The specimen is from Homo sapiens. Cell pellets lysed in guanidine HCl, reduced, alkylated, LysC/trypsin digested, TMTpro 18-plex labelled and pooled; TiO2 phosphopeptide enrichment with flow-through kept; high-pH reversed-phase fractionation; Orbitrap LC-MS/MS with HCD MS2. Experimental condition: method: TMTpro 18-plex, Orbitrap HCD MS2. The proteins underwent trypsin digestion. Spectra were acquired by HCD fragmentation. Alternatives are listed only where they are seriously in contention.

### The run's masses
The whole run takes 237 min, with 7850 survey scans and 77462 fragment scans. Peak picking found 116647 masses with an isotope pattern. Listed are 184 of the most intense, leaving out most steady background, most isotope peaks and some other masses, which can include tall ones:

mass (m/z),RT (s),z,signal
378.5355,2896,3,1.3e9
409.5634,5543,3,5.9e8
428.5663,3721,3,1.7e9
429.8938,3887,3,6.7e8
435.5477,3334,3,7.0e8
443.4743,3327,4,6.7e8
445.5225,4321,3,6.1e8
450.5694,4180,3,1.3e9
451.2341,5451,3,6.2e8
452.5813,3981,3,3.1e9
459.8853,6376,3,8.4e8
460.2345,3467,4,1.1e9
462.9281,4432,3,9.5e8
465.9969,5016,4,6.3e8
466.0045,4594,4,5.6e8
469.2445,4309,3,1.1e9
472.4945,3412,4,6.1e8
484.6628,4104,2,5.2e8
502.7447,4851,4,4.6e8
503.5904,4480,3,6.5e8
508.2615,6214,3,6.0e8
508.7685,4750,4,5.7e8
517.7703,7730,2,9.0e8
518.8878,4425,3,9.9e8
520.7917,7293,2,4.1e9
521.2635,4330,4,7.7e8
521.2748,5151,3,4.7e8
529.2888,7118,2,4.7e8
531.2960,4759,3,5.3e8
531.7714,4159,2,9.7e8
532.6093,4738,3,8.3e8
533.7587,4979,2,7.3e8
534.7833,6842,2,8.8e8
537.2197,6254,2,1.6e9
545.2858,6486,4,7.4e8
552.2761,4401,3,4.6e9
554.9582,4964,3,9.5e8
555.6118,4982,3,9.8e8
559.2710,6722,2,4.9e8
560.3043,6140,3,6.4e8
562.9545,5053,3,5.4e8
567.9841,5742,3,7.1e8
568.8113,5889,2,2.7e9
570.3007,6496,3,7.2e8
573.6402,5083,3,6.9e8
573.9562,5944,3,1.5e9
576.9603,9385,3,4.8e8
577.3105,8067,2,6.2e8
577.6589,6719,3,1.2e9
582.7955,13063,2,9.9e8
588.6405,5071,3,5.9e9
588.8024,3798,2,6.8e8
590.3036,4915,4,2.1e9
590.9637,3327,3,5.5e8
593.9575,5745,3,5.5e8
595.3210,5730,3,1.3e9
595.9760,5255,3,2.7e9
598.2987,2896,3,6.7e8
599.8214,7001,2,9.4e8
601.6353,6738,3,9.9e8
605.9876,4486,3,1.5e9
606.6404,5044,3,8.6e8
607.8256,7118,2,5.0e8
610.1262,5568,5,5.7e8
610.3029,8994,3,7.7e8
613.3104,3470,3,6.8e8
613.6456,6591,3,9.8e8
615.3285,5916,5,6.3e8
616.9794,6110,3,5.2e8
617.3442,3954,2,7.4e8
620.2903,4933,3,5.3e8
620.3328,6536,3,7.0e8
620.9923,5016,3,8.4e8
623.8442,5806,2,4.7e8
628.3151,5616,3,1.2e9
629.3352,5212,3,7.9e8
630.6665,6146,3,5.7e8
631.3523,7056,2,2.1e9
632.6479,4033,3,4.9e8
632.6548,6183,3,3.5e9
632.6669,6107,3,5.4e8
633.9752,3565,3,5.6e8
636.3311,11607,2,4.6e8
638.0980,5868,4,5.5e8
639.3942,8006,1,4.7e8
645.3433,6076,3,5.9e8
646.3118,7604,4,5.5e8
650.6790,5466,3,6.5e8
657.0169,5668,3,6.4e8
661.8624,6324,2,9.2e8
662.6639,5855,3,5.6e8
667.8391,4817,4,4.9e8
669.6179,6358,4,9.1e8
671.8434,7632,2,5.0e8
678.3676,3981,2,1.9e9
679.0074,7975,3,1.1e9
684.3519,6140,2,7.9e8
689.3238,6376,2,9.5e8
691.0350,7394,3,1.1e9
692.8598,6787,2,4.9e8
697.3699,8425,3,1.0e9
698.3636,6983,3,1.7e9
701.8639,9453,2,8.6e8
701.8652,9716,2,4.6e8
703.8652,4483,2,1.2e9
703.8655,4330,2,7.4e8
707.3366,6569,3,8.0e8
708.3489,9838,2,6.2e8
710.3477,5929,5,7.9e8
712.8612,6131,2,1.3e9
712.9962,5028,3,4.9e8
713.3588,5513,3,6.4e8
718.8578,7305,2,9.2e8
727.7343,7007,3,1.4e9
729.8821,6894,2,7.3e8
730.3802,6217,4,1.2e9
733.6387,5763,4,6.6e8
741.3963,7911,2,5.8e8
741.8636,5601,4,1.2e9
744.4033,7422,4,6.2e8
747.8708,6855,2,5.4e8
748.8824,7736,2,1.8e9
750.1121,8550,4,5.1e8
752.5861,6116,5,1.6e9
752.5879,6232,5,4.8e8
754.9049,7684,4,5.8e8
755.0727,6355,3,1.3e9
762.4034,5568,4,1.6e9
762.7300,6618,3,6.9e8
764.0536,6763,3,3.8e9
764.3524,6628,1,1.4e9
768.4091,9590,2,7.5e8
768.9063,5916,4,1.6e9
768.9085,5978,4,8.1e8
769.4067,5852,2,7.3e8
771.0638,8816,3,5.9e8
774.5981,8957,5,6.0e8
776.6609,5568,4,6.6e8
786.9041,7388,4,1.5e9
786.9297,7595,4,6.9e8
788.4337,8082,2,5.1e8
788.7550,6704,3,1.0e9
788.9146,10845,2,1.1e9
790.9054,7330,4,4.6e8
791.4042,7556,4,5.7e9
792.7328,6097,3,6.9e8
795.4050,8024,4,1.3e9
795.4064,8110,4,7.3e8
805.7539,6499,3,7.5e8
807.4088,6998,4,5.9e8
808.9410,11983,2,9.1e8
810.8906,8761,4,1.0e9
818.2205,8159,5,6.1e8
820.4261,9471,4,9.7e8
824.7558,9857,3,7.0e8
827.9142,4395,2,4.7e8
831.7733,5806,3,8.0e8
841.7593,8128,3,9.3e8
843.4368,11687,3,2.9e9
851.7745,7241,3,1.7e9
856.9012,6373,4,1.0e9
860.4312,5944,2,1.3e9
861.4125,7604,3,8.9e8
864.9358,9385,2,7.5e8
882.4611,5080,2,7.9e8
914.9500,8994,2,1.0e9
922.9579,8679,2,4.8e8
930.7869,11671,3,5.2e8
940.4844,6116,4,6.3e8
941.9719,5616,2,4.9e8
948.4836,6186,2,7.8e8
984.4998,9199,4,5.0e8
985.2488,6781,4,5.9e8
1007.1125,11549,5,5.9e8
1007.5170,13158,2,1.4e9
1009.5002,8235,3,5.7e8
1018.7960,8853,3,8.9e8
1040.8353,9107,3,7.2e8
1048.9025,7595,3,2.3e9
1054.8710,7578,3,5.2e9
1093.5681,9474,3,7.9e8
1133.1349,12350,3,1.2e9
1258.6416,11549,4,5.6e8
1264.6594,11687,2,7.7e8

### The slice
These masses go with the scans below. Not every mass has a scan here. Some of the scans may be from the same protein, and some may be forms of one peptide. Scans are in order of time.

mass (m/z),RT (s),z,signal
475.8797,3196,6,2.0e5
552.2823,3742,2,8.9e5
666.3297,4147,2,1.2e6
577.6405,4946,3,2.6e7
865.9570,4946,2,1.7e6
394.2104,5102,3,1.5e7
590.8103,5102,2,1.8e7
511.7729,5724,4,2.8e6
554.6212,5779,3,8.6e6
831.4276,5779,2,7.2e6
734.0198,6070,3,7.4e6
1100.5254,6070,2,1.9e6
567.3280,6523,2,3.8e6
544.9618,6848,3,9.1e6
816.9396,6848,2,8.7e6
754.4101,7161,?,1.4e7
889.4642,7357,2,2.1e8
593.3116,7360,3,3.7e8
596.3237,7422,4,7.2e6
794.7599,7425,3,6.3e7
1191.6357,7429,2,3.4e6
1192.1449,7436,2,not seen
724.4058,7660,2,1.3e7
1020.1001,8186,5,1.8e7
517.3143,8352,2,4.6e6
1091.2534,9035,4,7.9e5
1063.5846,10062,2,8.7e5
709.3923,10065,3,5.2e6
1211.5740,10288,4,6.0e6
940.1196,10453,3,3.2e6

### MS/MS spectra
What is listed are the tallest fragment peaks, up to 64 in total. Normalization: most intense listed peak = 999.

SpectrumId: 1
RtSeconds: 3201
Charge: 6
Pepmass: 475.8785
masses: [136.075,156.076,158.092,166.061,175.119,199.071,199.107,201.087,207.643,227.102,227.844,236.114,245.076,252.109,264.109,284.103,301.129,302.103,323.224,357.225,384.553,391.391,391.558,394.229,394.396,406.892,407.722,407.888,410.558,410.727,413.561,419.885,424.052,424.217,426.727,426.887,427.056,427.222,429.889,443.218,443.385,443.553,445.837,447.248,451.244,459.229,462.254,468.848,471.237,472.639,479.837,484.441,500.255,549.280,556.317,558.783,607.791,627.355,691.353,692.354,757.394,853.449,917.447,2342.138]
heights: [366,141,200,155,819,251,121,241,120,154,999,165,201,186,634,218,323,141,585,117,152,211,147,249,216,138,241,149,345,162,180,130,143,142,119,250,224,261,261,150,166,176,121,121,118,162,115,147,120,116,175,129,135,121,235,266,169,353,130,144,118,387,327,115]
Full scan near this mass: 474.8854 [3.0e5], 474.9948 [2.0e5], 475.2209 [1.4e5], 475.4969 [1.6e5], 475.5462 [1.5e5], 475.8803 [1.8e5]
Sequences that fit: no peptide assigned

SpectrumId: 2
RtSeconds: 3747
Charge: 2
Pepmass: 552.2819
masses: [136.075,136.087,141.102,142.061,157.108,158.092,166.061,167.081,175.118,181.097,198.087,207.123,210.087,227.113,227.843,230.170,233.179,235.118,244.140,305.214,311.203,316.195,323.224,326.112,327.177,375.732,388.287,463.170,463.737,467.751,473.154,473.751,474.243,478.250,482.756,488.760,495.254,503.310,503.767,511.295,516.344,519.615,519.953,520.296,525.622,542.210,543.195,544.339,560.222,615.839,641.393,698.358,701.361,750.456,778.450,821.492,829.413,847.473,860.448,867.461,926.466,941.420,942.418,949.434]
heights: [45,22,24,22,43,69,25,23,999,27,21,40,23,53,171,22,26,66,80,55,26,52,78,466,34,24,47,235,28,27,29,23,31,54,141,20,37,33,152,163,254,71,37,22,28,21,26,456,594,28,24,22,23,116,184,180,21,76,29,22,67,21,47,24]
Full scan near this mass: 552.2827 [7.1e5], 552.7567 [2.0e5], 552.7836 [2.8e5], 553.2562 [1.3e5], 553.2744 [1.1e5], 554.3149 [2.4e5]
Sequences that fit: unknown

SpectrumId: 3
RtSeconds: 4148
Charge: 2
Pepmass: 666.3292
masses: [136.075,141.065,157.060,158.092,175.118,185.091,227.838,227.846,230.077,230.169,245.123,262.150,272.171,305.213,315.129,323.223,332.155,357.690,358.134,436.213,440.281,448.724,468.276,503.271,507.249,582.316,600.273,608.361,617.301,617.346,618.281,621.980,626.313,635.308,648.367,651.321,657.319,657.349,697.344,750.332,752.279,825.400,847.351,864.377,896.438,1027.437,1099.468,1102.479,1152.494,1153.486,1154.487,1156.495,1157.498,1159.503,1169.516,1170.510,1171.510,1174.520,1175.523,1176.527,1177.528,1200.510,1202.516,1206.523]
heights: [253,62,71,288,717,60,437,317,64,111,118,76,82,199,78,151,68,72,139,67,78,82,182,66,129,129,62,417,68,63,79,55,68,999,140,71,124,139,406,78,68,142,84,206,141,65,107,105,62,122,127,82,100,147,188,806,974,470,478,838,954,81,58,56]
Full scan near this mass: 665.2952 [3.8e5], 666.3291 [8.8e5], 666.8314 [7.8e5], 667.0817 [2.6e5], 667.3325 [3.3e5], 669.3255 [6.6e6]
Sequences that fit:
- (+304.21)-YNDQASSSR (very high)
Annotation: {"136.075": "Imm-Y", "158.092": "y1-NH3", "175.118": "y1", "245.123": "y2-NH3", "262.150": "y2", "305.213": "tag ion", "315.129": "DQA internal", "332.155": "y3-NH3", "358.134": "NDQ internal", "436.213": "y4", "440.281": "a1", "468.276": "b1", "507.249": "y5", "582.316": "b2", "617.301": "y6-H2O", "618.281": "y6-NH3", "635.308": "y6", "657.319": "p-H2O^2", "697.344": "b3", "750.332": "y7", "825.400": "b4", "847.351": "y8-NH3", "864.377": "y8", "896.438": "b5"}

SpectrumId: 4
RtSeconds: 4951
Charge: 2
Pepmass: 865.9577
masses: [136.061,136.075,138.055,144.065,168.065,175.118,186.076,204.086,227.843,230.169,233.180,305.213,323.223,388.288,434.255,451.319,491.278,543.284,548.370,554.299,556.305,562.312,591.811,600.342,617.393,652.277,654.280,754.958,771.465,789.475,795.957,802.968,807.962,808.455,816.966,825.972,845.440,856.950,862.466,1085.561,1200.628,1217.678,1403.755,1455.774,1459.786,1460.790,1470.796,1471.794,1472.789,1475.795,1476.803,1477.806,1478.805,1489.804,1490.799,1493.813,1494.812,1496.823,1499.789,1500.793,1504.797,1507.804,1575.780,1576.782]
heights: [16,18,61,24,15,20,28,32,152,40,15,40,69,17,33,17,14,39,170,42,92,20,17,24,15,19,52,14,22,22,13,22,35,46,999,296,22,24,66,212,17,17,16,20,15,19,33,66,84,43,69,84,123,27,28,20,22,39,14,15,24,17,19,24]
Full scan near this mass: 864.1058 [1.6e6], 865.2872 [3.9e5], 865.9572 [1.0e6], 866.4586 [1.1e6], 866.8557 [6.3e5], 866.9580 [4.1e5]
Sequences that fit:
- (+304.21)-EGASGRPGS(+79.97)PK(+304.21) (very high)
Annotation: {"305.213": "tag ion", "434.255": "b1", "451.319": "y1", "491.278": "b2", "543.284": "b9-H3PO4^2", "548.370": "y2", "562.312": "b3", "591.811": "b10-H3PO4^2", "600.342": "y10-H3PO4^2", "617.393": "y3-H3PO4", "771.465": "y5-H3PO4", "816.966": "p-H3PO4^2", "845.440": "b6-NH3", "856.950": "p-H2O^2", "862.466": "b6", "1085.561": "b9-H3PO4"}

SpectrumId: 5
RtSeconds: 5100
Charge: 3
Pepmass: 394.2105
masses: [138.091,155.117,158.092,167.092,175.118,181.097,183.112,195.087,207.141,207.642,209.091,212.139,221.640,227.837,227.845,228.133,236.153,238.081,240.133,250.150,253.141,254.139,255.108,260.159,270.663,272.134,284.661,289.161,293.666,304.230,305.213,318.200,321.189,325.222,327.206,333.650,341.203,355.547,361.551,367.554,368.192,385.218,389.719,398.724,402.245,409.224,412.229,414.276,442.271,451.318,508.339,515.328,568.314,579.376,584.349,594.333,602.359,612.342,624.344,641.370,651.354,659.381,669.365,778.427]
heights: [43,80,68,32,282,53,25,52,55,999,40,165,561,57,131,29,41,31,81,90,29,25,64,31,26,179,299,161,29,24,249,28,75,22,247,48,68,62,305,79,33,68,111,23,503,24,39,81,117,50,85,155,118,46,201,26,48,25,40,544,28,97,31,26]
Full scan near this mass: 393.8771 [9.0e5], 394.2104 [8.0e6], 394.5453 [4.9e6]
Sequences that fit:
- (+304.21)-HGS(+79.97)ILNR (very high)
Annotation: {"158.092": "y1-NH3", "175.118": "y1", "221.640": "b1^2", "228.133": "LN internal", "250.150": "b2^2", "272.134": "y2-NH3", "284.661": "b3-H3PO4^2", "289.161": "y2", "305.213": "tag ion", "321.189": "y6-H3PO4^2", "333.650": "b3^2", "341.203": "b4-H3PO4^2", "361.551": "p-H3PO4^3", "385.218": "y3-NH3", "402.245": "y3", "414.276": "a1", "442.271": "b1", "515.328": "y4", "568.314": "b3-H3PO4", "584.349": "y5-H3PO4", "641.370": "y6-H3PO4"}

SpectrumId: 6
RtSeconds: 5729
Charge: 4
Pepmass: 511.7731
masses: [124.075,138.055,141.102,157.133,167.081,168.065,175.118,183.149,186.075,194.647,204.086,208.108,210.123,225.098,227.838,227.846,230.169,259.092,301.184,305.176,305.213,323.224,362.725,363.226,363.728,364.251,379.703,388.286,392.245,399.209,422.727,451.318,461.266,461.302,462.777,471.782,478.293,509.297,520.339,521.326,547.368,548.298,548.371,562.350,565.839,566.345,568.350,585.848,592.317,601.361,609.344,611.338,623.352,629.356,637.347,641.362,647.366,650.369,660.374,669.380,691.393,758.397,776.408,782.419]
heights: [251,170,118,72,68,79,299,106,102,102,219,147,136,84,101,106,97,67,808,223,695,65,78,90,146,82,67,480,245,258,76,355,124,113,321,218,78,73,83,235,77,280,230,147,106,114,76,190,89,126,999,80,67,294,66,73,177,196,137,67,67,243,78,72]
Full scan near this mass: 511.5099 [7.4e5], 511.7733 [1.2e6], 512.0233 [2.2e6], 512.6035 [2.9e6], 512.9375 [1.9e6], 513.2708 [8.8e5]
Sequences that fit:
- (+304.21)-SS(+79.97)SVEEK(+304.21)PLSHR (moderate)
- (+304.21)-SSS(+79.97)VEEK(+304.21)PLSHR (very low)
The peaks do not settle the modification site.
Annotation, assuming the first: {"175.118": "y1", "305.176": "y5^2", "305.213": "tag ion", "364.251": "a1", "392.245": "b1", "399.209": "y3", "461.266": "b2-H3PO4", "521.326": "y6^2", "548.298": "b3-H3PO4", "585.848": "y7^2", "592.317": "y5-NH3", "609.344": "y5", "641.362": "y8-H2O^2", "647.366": "b4-H3PO4", "650.369": "y8^2", "669.380": "b7-H3PO4^2", "691.393": "y9-NH3^2", "776.408": "b5-H3PO4"}

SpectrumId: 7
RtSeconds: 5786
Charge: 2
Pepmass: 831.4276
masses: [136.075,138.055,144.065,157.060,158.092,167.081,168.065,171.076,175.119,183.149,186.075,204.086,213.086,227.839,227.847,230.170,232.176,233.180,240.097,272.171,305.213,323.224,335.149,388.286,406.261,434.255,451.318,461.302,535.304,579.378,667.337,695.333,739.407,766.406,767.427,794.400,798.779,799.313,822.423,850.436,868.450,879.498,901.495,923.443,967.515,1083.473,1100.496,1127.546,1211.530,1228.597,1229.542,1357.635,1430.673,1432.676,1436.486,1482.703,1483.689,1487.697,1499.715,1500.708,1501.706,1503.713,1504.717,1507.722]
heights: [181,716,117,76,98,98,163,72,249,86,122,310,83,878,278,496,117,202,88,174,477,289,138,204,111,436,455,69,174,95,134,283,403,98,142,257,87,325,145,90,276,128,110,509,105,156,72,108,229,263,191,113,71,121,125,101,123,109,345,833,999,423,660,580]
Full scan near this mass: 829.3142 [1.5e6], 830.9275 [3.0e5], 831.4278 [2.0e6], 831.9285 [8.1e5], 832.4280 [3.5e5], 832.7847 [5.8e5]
Sequences that fit:
- (+304.21)-ETC(+57.02)VEC(+57.02)QK(+304.21) (very high)
Annotation: {"305.213": "tag ion", "406.261": "a1", "434.255": "b1", "451.318": "y1", "535.304": "b2", "579.378": "y2", "667.337": "a3", "695.333": "b3", "739.407": "y3", "766.406": "a4", "794.400": "b4", "822.423": "p-H2O^2", "850.436": "y4-H2O", "868.450": "y4", "923.443": "b5", "967.515": "y5", "1083.473": "b6", "1127.546": "y6", "1211.530": "b7", "1228.597": "y7"}

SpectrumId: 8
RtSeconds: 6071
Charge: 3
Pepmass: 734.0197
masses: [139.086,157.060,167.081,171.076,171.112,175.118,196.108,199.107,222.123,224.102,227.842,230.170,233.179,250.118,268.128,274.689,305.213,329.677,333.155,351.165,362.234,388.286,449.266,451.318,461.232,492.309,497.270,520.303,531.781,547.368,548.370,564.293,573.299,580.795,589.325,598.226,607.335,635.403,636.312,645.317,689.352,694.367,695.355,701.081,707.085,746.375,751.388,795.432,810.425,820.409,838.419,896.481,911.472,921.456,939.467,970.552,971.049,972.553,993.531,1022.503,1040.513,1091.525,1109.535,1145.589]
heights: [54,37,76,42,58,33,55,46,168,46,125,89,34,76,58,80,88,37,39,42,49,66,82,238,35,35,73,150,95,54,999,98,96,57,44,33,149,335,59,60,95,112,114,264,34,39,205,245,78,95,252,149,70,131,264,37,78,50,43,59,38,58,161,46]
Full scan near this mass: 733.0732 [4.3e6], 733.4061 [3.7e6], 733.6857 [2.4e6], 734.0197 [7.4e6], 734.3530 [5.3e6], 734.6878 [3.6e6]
Sequences that fit:
- (+304.21)-GSASSGSTTS(+79.97)PTC(+57.02)SPK(+304.21) (very high)
Annotation: {"171.112": "PT-CO internal", "199.107": "PT internal", "274.689": "y2^2", "305.213": "tag ion", "362.234": "b1", "449.266": "b2", "451.318": "y1", "492.309": "a3", "497.270": "y6^2", "520.303": "b3", "531.781": "y7-H3PO4^2", "548.370": "y2", "589.325": "b4-H2O", "607.335": "b4", "635.403": "y3", "694.367": "b5", "751.388": "b6", "795.432": "y4", "810.425": "a7", "820.409": "b7-H2O", "838.419": "b7", "896.481": "y5", "911.472": "a8", "921.456": "b8-H2O", "939.467": "b8", "993.531": "y6", "1022.503": "b9-H2O", "1040.513": "b9", "1109.535": "b10-H3PO4"}

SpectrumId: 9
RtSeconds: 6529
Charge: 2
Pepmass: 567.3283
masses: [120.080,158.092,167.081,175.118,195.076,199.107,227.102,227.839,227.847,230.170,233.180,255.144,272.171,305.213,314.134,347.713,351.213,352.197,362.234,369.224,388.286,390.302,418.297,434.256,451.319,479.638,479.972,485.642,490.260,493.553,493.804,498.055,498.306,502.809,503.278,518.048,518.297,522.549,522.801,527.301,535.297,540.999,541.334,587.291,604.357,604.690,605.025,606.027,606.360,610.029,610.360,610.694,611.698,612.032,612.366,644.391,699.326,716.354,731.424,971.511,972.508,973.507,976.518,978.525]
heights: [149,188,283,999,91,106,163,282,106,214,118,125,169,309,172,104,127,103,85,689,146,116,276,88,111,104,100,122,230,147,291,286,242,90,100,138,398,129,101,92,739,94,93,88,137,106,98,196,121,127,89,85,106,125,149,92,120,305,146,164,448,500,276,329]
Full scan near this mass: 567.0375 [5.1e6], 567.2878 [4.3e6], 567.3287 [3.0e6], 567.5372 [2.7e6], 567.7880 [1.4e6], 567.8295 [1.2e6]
Sequences that fit:
- (+304.21)-LPESVER (high)
Annotation: {"158.092": "y1-NH3", "175.118": "y1", "305.213": "tag ion", "390.302": "a1", "418.297": "b1", "490.260": "y4", "644.391": "b3", "699.326": "y6-NH3", "716.354": "y6", "731.424": "b4"}

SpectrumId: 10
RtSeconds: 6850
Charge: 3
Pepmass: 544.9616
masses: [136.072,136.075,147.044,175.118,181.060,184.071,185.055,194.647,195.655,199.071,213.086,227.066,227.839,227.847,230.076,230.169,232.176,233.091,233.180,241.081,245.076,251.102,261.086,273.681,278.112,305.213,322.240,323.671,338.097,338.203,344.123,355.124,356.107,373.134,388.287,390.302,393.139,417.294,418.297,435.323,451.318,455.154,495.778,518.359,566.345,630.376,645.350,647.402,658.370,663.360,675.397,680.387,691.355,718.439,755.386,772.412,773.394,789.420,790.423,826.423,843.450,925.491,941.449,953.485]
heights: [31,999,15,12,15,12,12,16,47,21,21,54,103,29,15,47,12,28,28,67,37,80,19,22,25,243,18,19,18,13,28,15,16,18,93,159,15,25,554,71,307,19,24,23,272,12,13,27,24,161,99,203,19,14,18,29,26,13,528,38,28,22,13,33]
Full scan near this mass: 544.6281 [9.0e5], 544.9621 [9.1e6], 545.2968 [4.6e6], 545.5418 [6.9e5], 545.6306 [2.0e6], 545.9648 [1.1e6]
Sequences that fit:
- (+304.21)-IQEDYNDK(+304.21) (very high)
Annotation: {"136.075": "Imm-Y", "227.066": "ED-H2O internal", "230.076": "ND internal", "245.076": "ED internal", "278.112": "YN internal", "305.213": "tag ion", "355.124": "QED-H2O internal", "373.134": "QED internal", "390.302": "a1", "393.139": "DYN internal", "418.297": "b1", "451.318": "y1", "518.359": "a2", "566.345": "y2", "647.402": "a3", "658.370": "b3-NH3", "663.360": "y3-NH3", "675.397": "b3", "680.387": "y3", "772.412": "b4-H2O", "773.394": "b4-NH3", "790.423": "b4", "826.423": "y4-NH3", "843.450": "y4", "925.491": "a5", "941.449": "y5-NH3", "953.485": "b5"}

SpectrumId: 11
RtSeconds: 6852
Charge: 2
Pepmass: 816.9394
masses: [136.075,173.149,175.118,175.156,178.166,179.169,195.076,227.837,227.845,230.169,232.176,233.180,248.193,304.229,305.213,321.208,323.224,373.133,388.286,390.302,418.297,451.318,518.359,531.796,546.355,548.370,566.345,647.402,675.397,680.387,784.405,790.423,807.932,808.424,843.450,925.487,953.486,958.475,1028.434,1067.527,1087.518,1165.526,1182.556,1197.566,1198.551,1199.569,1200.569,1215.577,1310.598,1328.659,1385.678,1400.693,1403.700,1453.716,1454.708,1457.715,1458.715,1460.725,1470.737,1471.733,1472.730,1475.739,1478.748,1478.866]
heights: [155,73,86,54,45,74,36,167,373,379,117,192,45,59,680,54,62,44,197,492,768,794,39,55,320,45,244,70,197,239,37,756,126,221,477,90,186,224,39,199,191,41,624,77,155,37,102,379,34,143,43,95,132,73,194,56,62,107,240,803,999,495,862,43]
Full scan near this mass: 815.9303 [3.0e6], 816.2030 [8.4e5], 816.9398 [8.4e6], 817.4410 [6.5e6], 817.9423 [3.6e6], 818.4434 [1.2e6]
Same neutral mass as scan 10, in a different charge state and at about the same time. The peaks in common include scan 10's b1, b3, b4, b5, y1, y2, y3 and y4.
Sequences that fit:
- (+304.21)-IQEDYNDK(+304.21) (very high)
Annotation: {"136.075": "Imm-Y", "305.213": "tag ion", "373.133": "QED internal", "390.302": "a1", "418.297": "b1", "451.318": "y1", "518.359": "a2", "546.355": "b2", "566.345": "y2", "647.402": "a3", "675.397": "b3", "680.387": "y3", "790.423": "b4", "807.932": "p-H2O^2", "808.424": "p-NH3^2", "843.450": "y4", "925.487": "a5", "953.486": "b5", "958.475": "y5", "1067.527": "b6", "1087.518": "y6", "1165.526": "b7-NH3", "1182.556": "b7", "1197.566": "y7-H2O", "1198.551": "y7-NH3", "1215.577": "y7"}

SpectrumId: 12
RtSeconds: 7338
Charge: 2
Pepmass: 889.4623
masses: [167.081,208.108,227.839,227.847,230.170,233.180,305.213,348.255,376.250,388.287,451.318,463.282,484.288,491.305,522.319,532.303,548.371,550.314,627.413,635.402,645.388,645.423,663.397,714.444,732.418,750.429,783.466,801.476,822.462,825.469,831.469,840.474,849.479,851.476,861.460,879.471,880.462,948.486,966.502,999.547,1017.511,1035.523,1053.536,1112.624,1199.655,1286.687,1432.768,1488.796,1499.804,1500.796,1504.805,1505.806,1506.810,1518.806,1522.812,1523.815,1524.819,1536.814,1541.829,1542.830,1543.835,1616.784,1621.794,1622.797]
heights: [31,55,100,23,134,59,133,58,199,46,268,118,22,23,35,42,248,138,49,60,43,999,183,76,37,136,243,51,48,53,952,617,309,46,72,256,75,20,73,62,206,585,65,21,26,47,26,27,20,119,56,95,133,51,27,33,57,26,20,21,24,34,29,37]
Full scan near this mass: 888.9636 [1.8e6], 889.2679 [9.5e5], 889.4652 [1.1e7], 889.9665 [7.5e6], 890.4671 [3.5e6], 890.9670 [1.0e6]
Sequences that fit:
- (+304.21)-ASSLSESS(+79.97)PPK(+304.21) (very high)
Annotation: {"305.213": "tag ion", "348.255": "a1", "376.250": "b1", "451.318": "y1", "463.282": "b2", "522.319": "a3", "532.303": "b3-H2O", "548.371": "y2", "550.314": "b3", "627.413": "y3-H2O", "635.402": "a4", "645.388": "b4-H2O", "645.423": "y3", "663.397": "b4", "714.444": "y4-H3PO4", "732.418": "b5-H2O", "750.429": "b5", "801.476": "y5-H3PO4", "840.474": "p-H3PO4^2", "851.476": "a6", "861.460": "b6-H2O", "879.471": "b6", "880.462": "p-H2O^2", "948.486": "b7-H2O", "966.502": "b7", "1035.523": "b8-H3PO4"}

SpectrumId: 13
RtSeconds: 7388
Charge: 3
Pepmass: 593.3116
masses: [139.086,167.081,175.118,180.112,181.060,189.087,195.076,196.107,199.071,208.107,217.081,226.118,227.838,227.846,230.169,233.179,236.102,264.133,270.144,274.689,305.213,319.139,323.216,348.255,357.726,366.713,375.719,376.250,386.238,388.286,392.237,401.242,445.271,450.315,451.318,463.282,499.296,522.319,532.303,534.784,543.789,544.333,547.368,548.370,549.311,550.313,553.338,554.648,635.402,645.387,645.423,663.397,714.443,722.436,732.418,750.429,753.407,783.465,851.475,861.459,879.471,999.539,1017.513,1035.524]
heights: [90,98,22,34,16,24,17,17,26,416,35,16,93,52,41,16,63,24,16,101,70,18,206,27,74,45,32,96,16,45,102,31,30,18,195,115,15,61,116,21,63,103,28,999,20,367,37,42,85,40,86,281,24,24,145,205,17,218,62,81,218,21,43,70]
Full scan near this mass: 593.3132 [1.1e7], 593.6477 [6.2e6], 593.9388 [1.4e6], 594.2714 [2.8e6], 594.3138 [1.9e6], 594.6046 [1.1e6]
Same neutral mass as scan 12, in a different charge state. Recurring here: scan 12's b2, b3, b4, b5, b6, y1, y2 and y3.
Sequences that fit:
- (+304.21)-ASSLSESS(+79.97)PPK(+304.21) (very high)
Annotation: {"189.087": "SE-CO internal", "199.071": "SE-H2O internal", "217.081": "SE internal", "274.689": "y2^2", "305.213": "tag ion", "323.216": "y3^2", "348.255": "a1", "357.726": "y4-H3PO4^2", "376.250": "b1", "401.242": "y5-H3PO4^2", "445.271": "b2-H2O", "451.318": "y1", "463.282": "b2", "522.319": "a3", "532.303": "b3-H2O", "548.370": "y2", "550.313": "b3", "635.402": "a4", "645.387": "b4-H2O", "645.423": "y3", "663.397": "b4", "714.443": "y4-H3PO4", "722.436": "a5", "732.418": "b5-H2O", "750.429": "b5", "851.475": "a6", "861.459": "b6-H2O", "879.471": "b6", "1035.524": "b8-H3PO4"}

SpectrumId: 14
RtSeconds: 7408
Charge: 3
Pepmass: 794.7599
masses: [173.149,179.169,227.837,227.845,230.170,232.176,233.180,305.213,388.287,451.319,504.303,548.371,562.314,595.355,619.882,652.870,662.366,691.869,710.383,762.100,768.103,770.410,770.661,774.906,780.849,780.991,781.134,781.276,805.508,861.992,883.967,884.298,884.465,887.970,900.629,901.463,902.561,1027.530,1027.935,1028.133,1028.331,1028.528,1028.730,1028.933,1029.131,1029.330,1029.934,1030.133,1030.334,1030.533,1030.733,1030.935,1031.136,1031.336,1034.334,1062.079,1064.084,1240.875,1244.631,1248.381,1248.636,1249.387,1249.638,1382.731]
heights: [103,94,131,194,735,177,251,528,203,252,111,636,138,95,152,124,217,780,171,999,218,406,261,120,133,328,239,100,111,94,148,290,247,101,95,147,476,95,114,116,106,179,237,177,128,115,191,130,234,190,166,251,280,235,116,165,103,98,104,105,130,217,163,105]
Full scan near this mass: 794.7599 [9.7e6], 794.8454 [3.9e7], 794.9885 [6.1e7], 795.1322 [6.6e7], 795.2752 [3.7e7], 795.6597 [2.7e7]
Sequences that fit:
- (+304.21)-AADGGERPLAAS(+79.97)PPGTVK(+304.21) (low)
Annotation: {"305.213": "tag ion", "451.319": "y1", "562.314": "b3", "691.869": "b12-H3PO4^2", "762.100": "p-H3PO4^3", "805.508": "y5", "861.992": "y15-H3PO4^2", "902.561": "y6", "1382.731": "b12-H3PO4"}

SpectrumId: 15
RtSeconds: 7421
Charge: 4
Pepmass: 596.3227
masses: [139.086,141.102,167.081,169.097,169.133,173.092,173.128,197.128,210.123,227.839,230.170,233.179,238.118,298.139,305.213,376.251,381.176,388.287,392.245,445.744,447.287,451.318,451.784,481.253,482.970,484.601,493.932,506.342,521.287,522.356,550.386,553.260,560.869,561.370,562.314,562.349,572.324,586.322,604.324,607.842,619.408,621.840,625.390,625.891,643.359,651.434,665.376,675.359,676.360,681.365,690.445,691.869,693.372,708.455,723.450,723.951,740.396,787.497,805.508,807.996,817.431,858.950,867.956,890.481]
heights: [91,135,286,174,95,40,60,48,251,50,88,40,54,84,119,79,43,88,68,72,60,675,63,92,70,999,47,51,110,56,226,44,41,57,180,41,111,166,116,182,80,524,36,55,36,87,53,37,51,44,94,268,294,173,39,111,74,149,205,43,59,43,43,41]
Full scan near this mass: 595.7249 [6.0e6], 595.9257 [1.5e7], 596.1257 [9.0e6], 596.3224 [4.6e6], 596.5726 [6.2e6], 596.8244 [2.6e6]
Sequences that fit:
- (+304.21)-AADGGERPLAAS(+79.97)PPGTVK(+304.21) (very high)
Annotation: {"305.213": "tag ion", "376.251": "b1", "447.287": "b2", "451.318": "y1", "451.784": "y6^2", "481.253": "b7^2", "550.386": "y2", "562.314": "b3", "586.322": "b9^2", "621.840": "b10^2", "651.434": "y3", "676.360": "b5", "690.445": "y4-H2O", "691.869": "b12-H3PO4^2", "708.455": "y4", "740.396": "b13-H3PO4^2", "787.497": "y5-H2O", "805.508": "y5", "817.431": "b15-H3PO4^2", "867.956": "b16-H3PO4^2"}

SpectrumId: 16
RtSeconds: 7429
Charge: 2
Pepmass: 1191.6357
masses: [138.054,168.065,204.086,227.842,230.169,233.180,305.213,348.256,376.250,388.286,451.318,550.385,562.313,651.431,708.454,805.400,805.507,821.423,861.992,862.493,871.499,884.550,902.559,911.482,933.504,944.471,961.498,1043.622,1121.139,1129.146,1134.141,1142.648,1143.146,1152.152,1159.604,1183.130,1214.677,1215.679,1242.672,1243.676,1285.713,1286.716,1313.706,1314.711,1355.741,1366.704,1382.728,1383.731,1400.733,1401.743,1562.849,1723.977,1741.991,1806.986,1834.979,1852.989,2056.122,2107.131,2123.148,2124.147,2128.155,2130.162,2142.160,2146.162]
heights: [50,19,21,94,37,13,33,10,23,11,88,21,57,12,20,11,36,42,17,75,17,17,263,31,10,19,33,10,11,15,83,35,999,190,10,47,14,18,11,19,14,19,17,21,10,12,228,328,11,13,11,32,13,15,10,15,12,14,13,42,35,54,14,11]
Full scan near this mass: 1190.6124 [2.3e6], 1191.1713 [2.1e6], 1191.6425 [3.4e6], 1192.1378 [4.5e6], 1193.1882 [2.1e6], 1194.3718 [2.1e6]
The same neutral mass as scan 15, in a different charge state and at about the same time. Shared peaks include that scan's b1, b3, y1, y2, y3, y4 and y5.
Sequences that fit:
- (+304.21)-AADGGERPLAAS(+79.97)PPGTVK(+304.21) (very high)
Annotation: {"305.213": "tag ion", "348.256": "a1", "376.250": "b1", "451.318": "y1", "550.385": "y2", "562.313": "b3", "651.431": "y3", "708.454": "y4", "805.400": "b6", "805.507": "y5", "861.992": "y15-H3PO4^2", "884.550": "y6-H2O", "902.559": "y6", "933.504": "a7", "944.471": "b7-NH3", "961.498": "b7", "1142.648": "p-H3PO4^2", "1183.130": "p-NH3^2", "1214.677": "a10", "1215.679": "a10 M+1", "1242.672": "b10", "1285.713": "a11", "1286.716": "a11 M+1", "1313.706": "b11", "1314.711": "b11 M+1", "1382.728": "b12-H3PO4", "1383.731": "b12-H3PO4 M+1"}

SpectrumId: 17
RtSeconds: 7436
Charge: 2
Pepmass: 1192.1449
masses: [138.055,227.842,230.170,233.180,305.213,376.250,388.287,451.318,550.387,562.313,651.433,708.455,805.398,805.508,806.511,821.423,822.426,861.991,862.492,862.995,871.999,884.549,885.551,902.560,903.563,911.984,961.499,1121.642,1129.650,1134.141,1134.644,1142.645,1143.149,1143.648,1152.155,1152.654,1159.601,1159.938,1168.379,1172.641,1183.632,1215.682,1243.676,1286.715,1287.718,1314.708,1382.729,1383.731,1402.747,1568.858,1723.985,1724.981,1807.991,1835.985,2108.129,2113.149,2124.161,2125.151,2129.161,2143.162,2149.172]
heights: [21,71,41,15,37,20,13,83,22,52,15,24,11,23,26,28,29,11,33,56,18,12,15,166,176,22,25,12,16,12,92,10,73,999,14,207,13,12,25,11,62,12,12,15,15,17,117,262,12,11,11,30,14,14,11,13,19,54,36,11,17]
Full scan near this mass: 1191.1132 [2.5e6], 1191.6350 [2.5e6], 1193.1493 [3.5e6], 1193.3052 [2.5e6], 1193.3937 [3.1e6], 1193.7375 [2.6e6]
Sequences that fit:
- (+304.21)-AADGGERPLAAS(+79.97)PPGTVK(+304.21) picked at isotope +1 (very high)
Annotation: {"305.213": "tag ion", "376.250": "b1", "451.318": "y1", "550.387": "y2", "562.313": "b3", "651.433": "y3", "708.455": "y4", "805.398": "b6", "805.508": "y5", "806.511": "y5 M+1", "861.991": "y15-H3PO4^2", "862.492": "y15-H3PO4^2 M+1", "862.995": "y15-H3PO4^2 M+2", "884.549": "y6-H2O", "885.551": "y6-H2O M+1", "902.560": "y6", "903.563": "y6 M+1", "961.499": "b7", "1142.645": "p-H3PO4^2", "1143.149": "p-H3PO4^2 M+1", "1382.729": "b12-H3PO4", "1383.731": "b12-H3PO4 M+1"}

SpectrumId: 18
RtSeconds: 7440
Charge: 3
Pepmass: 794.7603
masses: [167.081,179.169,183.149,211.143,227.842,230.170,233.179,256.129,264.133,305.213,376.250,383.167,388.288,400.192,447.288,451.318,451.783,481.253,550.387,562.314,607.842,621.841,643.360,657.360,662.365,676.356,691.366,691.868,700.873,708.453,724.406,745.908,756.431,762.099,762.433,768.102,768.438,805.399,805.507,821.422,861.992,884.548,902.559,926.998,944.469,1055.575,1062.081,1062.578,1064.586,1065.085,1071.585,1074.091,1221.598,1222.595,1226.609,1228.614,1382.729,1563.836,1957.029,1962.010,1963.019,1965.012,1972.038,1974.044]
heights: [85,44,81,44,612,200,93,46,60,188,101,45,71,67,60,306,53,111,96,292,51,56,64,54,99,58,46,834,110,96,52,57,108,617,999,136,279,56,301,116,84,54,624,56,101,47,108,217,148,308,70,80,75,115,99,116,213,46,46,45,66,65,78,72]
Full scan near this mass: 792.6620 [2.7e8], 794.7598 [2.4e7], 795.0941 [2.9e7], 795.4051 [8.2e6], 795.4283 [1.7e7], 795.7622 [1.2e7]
The same neutral mass as scan 16, in a different charge state and at about the same time. The peaks in common include that scan's b1, b3, b6, y1, y2, y4, y5 and y6.
Sequences that fit:
- (+304.21)-AADGGERPLAAS(+79.97)PPGTVK(+304.21) (very high)
Annotation: {"183.149": "PL-CO internal", "211.143": "PL internal", "256.129": "PGT internal", "305.213": "tag ion", "376.250": "b1", "400.192": "GGER internal", "447.288": "b2", "451.318": "y1", "451.783": "y6^2", "481.253": "b7^2", "550.387": "y2", "562.314": "b3", "621.841": "b10^2", "657.360": "b11^2", "676.356": "b5", "691.868": "b12-H3PO4^2", "708.453": "y4", "762.099": "p-H3PO4^3", "762.433": "p-H3PO4^3 M+1", "805.399": "b6", "805.507": "y5", "861.992": "y15-H3PO4^2", "884.548": "y6-H2O", "902.559": "y6", "944.469": "b7-NH3", "1382.729": "b12-H3PO4"}

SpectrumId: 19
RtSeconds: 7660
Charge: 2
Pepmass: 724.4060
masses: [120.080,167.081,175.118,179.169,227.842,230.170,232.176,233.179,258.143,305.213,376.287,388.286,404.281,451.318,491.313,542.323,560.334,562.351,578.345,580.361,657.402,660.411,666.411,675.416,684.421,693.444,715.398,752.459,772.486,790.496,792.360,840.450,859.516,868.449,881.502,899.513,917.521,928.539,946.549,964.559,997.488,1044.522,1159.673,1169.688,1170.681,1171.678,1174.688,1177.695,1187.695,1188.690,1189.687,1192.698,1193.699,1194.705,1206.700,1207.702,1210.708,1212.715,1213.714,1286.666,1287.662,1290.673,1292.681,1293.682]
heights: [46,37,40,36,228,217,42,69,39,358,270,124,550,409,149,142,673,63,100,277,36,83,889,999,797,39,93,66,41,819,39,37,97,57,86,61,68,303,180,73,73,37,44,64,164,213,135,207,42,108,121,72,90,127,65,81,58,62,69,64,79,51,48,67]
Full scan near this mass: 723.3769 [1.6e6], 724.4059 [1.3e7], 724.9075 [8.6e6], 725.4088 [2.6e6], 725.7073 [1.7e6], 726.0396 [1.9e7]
Sequences that fit:
- (+304.21)-VSS(+79.97)PIEK(+304.21) (very high)
Annotation: {"305.213": "tag ion", "376.287": "a1", "404.281": "b1", "451.318": "y1", "491.313": "b2", "560.334": "b3-H3PO4", "562.351": "y2-H2O", "580.361": "y2", "675.416": "p-H3PO4^2", "693.444": "y3", "715.398": "p-H2O^2", "772.486": "y4-H2O", "790.496": "y4", "840.450": "a5", "859.516": "y5-H3PO4", "868.449": "b5", "899.513": "b6-H3PO4", "946.549": "y6-H3PO4", "997.488": "b6", "1044.522": "y6"}

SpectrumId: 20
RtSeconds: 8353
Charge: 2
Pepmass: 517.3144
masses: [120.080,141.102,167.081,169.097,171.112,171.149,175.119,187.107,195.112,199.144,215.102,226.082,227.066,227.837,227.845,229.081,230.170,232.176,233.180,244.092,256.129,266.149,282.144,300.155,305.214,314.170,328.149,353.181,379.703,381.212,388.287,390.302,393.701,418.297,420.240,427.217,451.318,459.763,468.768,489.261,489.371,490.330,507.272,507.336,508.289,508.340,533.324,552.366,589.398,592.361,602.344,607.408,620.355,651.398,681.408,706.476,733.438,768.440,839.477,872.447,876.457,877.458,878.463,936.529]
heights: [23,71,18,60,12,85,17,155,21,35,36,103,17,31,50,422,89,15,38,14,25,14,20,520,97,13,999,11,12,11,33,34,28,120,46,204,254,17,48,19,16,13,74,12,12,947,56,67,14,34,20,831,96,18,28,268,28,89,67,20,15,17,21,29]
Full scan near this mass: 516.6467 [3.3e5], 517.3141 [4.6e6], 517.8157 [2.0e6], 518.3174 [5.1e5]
Sequences that fit:
- (+42.01)-ADVVVGK(+304.21) (very high)
Annotation: {"171.149": "VV-CO internal", "187.107": "DV-CO internal", "199.144": "VV internal", "215.102": "DV internal", "229.081": "b2", "300.155": "a3", "305.214": "tag ion", "314.170": "DVV internal", "328.149": "b3", "427.217": "b4", "451.318": "y1", "490.330": "y2-H2O", "508.340": "y2", "589.398": "y3-H2O", "607.408": "y3", "706.476": "y4"}

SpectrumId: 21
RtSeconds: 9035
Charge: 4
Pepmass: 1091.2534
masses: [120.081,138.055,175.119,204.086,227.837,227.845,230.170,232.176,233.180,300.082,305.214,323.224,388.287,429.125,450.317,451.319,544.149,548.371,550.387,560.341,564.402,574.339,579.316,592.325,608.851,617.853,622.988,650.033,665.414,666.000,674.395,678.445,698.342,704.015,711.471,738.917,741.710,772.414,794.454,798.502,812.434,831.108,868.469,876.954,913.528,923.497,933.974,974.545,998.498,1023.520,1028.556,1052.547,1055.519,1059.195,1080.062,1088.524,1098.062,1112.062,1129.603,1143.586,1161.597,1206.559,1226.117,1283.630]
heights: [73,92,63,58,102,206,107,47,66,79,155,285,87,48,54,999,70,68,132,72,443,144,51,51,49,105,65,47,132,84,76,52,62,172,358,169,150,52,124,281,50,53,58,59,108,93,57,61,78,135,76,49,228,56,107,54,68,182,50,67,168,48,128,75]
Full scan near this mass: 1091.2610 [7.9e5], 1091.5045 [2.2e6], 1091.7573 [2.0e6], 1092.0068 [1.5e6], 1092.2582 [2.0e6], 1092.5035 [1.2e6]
Sequences that fit:
- (+304.21)-SK(+304.21)EGHSLEM(+15.99)ENENLVENGADS(+79.97)DEDDN(+0.98)SFLK(+304.21) (high)
Annotation: {"120.081": "Imm-F", "305.214": "tag ion", "451.319": "y1", "564.402": "y2", "574.339": "b5^2", "608.851": "b6-H2O^2", "617.853": "b6^2", "622.988": "b11^3", "666.000": "b12^3", "674.395": "b7^2", "704.015": "b13^3", "711.471": "y3", "738.917": "b8^2", "741.710": "b14^3", "798.502": "y4", "812.434": "b9^2", "876.954": "b10^2", "913.528": "y5", "933.974": "b11^2", "998.498": "b12^2", "1028.556": "y6", "1055.519": "b13^2", "1112.062": "b14^2", "1143.586": "y7", "1161.597": "b15^2", "1226.117": "b16^2"}

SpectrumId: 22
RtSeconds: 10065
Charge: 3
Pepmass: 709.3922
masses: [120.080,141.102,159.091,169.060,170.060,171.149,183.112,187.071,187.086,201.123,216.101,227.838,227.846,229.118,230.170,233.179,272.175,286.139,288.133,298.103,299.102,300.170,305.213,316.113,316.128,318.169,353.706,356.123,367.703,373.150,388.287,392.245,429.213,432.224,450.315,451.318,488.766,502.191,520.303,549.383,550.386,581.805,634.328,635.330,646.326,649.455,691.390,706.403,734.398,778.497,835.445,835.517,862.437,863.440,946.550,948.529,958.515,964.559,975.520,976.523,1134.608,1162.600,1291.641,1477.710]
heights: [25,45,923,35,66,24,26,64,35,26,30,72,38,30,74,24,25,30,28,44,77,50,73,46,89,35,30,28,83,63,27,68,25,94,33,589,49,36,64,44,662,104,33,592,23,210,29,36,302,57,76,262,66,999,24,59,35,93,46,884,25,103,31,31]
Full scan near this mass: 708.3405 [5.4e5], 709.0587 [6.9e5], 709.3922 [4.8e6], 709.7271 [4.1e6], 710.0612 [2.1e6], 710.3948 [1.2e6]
Sequences that fit:
- (+304.21)-SQDVELWEGEVVK(+304.21) (very high)
Annotation: {"159.091": "Imm-W", "169.060": "EG-H2O internal", "187.071": "EG internal", "201.123": "VE-CO internal", "229.118": "VE internal", "272.175": "LW-CO internal", "286.139": "GEV internal", "288.133": "WE-CO internal", "298.103": "EGE-H2O internal", "300.170": "LW internal", "305.213": "tag ion", "316.113": "EGE internal", "316.128": "WE internal", "373.150": "WEG internal", "392.245": "b1", "429.213": "ELW internal", "451.318": "y1", "502.191": "WEGE internal", "520.303": "b2", "550.386": "y2", "635.330": "b3", "649.455": "y3", "706.403": "a4", "734.398": "b4", "778.497": "y4", "835.445": "a5", "835.517": "y5", "863.440": "b5", "946.550": "y6-H2O", "948.529": "a6", "958.515": "b6-H2O", "964.559": "y6", "976.523": "b6", "1134.608": "a7", "1162.600": "b7", "1291.641": "b8", "1477.710": "b10"}

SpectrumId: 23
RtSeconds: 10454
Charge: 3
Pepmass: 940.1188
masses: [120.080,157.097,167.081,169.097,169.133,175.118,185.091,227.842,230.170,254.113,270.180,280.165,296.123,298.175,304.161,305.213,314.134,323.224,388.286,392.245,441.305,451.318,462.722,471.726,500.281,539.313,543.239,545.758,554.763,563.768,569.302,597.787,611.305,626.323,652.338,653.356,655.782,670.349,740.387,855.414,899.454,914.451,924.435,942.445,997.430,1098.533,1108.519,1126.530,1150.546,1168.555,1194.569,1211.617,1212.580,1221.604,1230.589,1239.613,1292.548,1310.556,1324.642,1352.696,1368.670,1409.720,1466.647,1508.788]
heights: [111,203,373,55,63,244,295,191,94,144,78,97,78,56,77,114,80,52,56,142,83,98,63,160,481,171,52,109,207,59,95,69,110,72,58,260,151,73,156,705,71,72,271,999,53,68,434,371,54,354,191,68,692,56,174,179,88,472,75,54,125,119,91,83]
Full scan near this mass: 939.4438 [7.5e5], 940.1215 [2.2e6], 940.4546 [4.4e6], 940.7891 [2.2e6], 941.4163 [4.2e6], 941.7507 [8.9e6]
Sequences that fit:
- (+304.21)-SFNSDSPSIIGVPSETQTS(+79.97)PVER (high)
Annotation: {"120.080": "Imm-F", "157.097": "GV internal", "167.081": "SP-H2O internal", "175.118": "y1", "185.091": "SP internal", "270.180": "IGV internal", "280.165": "PSI-H2O internal", "296.123": "PSE-H2O internal", "298.175": "PSI internal", "304.161": "y2", "305.213": "tag ion", "314.134": "PSE internal", "392.245": "b1", "500.281": "y4", "539.313": "b2", "543.239": "PSETQ internal", "569.302": "y5-H3PO4", "653.356": "b3", "655.782": "y11^2", "670.349": "y6-H3PO4", "740.387": "b4", "855.414": "b5", "899.454": "y8-H3PO4", "914.451": "a6", "924.435": "b6-H2O", "942.445": "b6", "997.430": "y8", "1098.533": "a8", "1108.519": "b8-H2O", "1126.530": "b8", "1211.617": "a9", "1212.580": "y11-H3PO4", "1221.604": "b9-H2O", "1239.613": "b9", "1292.548": "y11-H2O", "1310.556": "y11", "1352.696": "b10", "1368.670": "y13-H3PO4", "1409.720": "b11", "1466.647": "y13", "1508.788": "b12"}

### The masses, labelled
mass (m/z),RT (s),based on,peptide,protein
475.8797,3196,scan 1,unknown,-
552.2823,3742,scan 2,unknown,-
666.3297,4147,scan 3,(+304.21)-YNDQASSSR,PPP2R3A
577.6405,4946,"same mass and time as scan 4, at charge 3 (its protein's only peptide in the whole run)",(+304.21)-EGASGRPGS(+79.97)PK(+304.21),TNIP1 (rests on one peptide)
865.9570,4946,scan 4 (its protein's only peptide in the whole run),(+304.21)-EGASGRPGS(+79.97)PK(+304.21),TNIP1 (rests on one peptide)
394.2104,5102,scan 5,(+304.21)-HGS(+79.97)ILNR,ARHGEF12
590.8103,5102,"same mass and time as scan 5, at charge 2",(+304.21)-HGS(+79.97)ILNR,ARHGEF12
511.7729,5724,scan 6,(+304.21)-SS(+79.97)SVEEK(+304.21)PLSHR (site uncertain),PPP2R3A
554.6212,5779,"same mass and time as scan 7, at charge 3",(+304.21)-ETC(+57.02)VEC(+57.02)QK(+304.21),LIMA1
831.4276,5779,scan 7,(+304.21)-ETC(+57.02)VEC(+57.02)QK(+304.21),LIMA1
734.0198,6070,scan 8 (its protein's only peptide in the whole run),(+304.21)-GSASSGSTTS(+79.97)PTC(+57.02)SPK(+304.21),SAMD14 (rests on one peptide)
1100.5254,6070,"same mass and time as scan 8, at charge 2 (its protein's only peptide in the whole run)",(+304.21)-GSASSGSTTS(+79.97)PTC(+57.02)SPK(+304.21),SAMD14 (rests on one peptide)
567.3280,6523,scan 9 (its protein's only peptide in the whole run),(+304.21)-LPESVER,FLOT1 (rests on one peptide)
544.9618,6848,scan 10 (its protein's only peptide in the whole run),(+304.21)-IQEDYNDK(+304.21),TUBGCP2 (rests on one peptide)
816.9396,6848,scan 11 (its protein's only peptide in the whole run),(+304.21)-IQEDYNDK(+304.21),TUBGCP2 (rests on one peptide)
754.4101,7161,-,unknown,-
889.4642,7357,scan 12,(+304.21)-ASSLSESS(+79.97)PPK(+304.21),LIMA1
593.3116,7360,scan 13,(+304.21)-ASSLSESS(+79.97)PPK(+304.21),LIMA1
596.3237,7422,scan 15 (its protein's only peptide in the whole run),(+304.21)-AADGGERPLAAS(+79.97)PPGTVK(+304.21),WIZ (rests on one peptide)
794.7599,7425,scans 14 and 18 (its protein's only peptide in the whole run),(+304.21)-AADGGERPLAAS(+79.97)PPGTVK(+304.21),WIZ (rests on one peptide)
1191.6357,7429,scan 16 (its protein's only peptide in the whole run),(+304.21)-AADGGERPLAAS(+79.97)PPGTVK(+304.21),WIZ (rests on one peptide)
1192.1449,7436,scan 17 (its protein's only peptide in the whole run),(+304.21)-AADGGERPLAAS(+79.97)PPGTVK(+304.21) picked at isotope +1,WIZ (rests on one peptide)
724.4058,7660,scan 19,(+304.21)-VSS(+79.97)PIEK(+304.21),PPP2R3A
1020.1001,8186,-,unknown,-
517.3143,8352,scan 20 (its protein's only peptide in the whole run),(+42.01)-ADVVVGK(+304.21),CHRAC1 (rests on one peptide)
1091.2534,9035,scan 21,(+304.21)-SK(+304.21)EGHSLEM(+15.99)ENENLVENGADS(+79.97)DEDDN(+0.98)SFLK(+304.21),LIMA1
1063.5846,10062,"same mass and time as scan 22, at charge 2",(+304.21)-SQDVELWEGEVVK(+304.21),LIMA1
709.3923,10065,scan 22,(+304.21)-SQDVELWEGEVVK(+304.21),LIMA1
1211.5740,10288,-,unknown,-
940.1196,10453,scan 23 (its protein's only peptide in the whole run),(+304.21)-SFNSDSPSIIGVPSETQTS(+79.97)PVER,KIAA1958 (rests on one peptide)

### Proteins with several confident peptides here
- Scans 3, 6 and 19: 3 peptides of Serine/threonine-protein phosphatase 2A regulatory subunit B'' subunit alpha (PPP2R3A, Q06190). These scans cover residues 179-190, 560-566 and 926-934 of its 1150 residues.
- Scans 7, 12, 13, 21 and 22: 4 peptides of LIM domain and actin-binding protein 1 (LIMA1, Q9UHB6). These scans cover residues 367-377, 388-395, 666-695 and 726-738 of its 759 residues.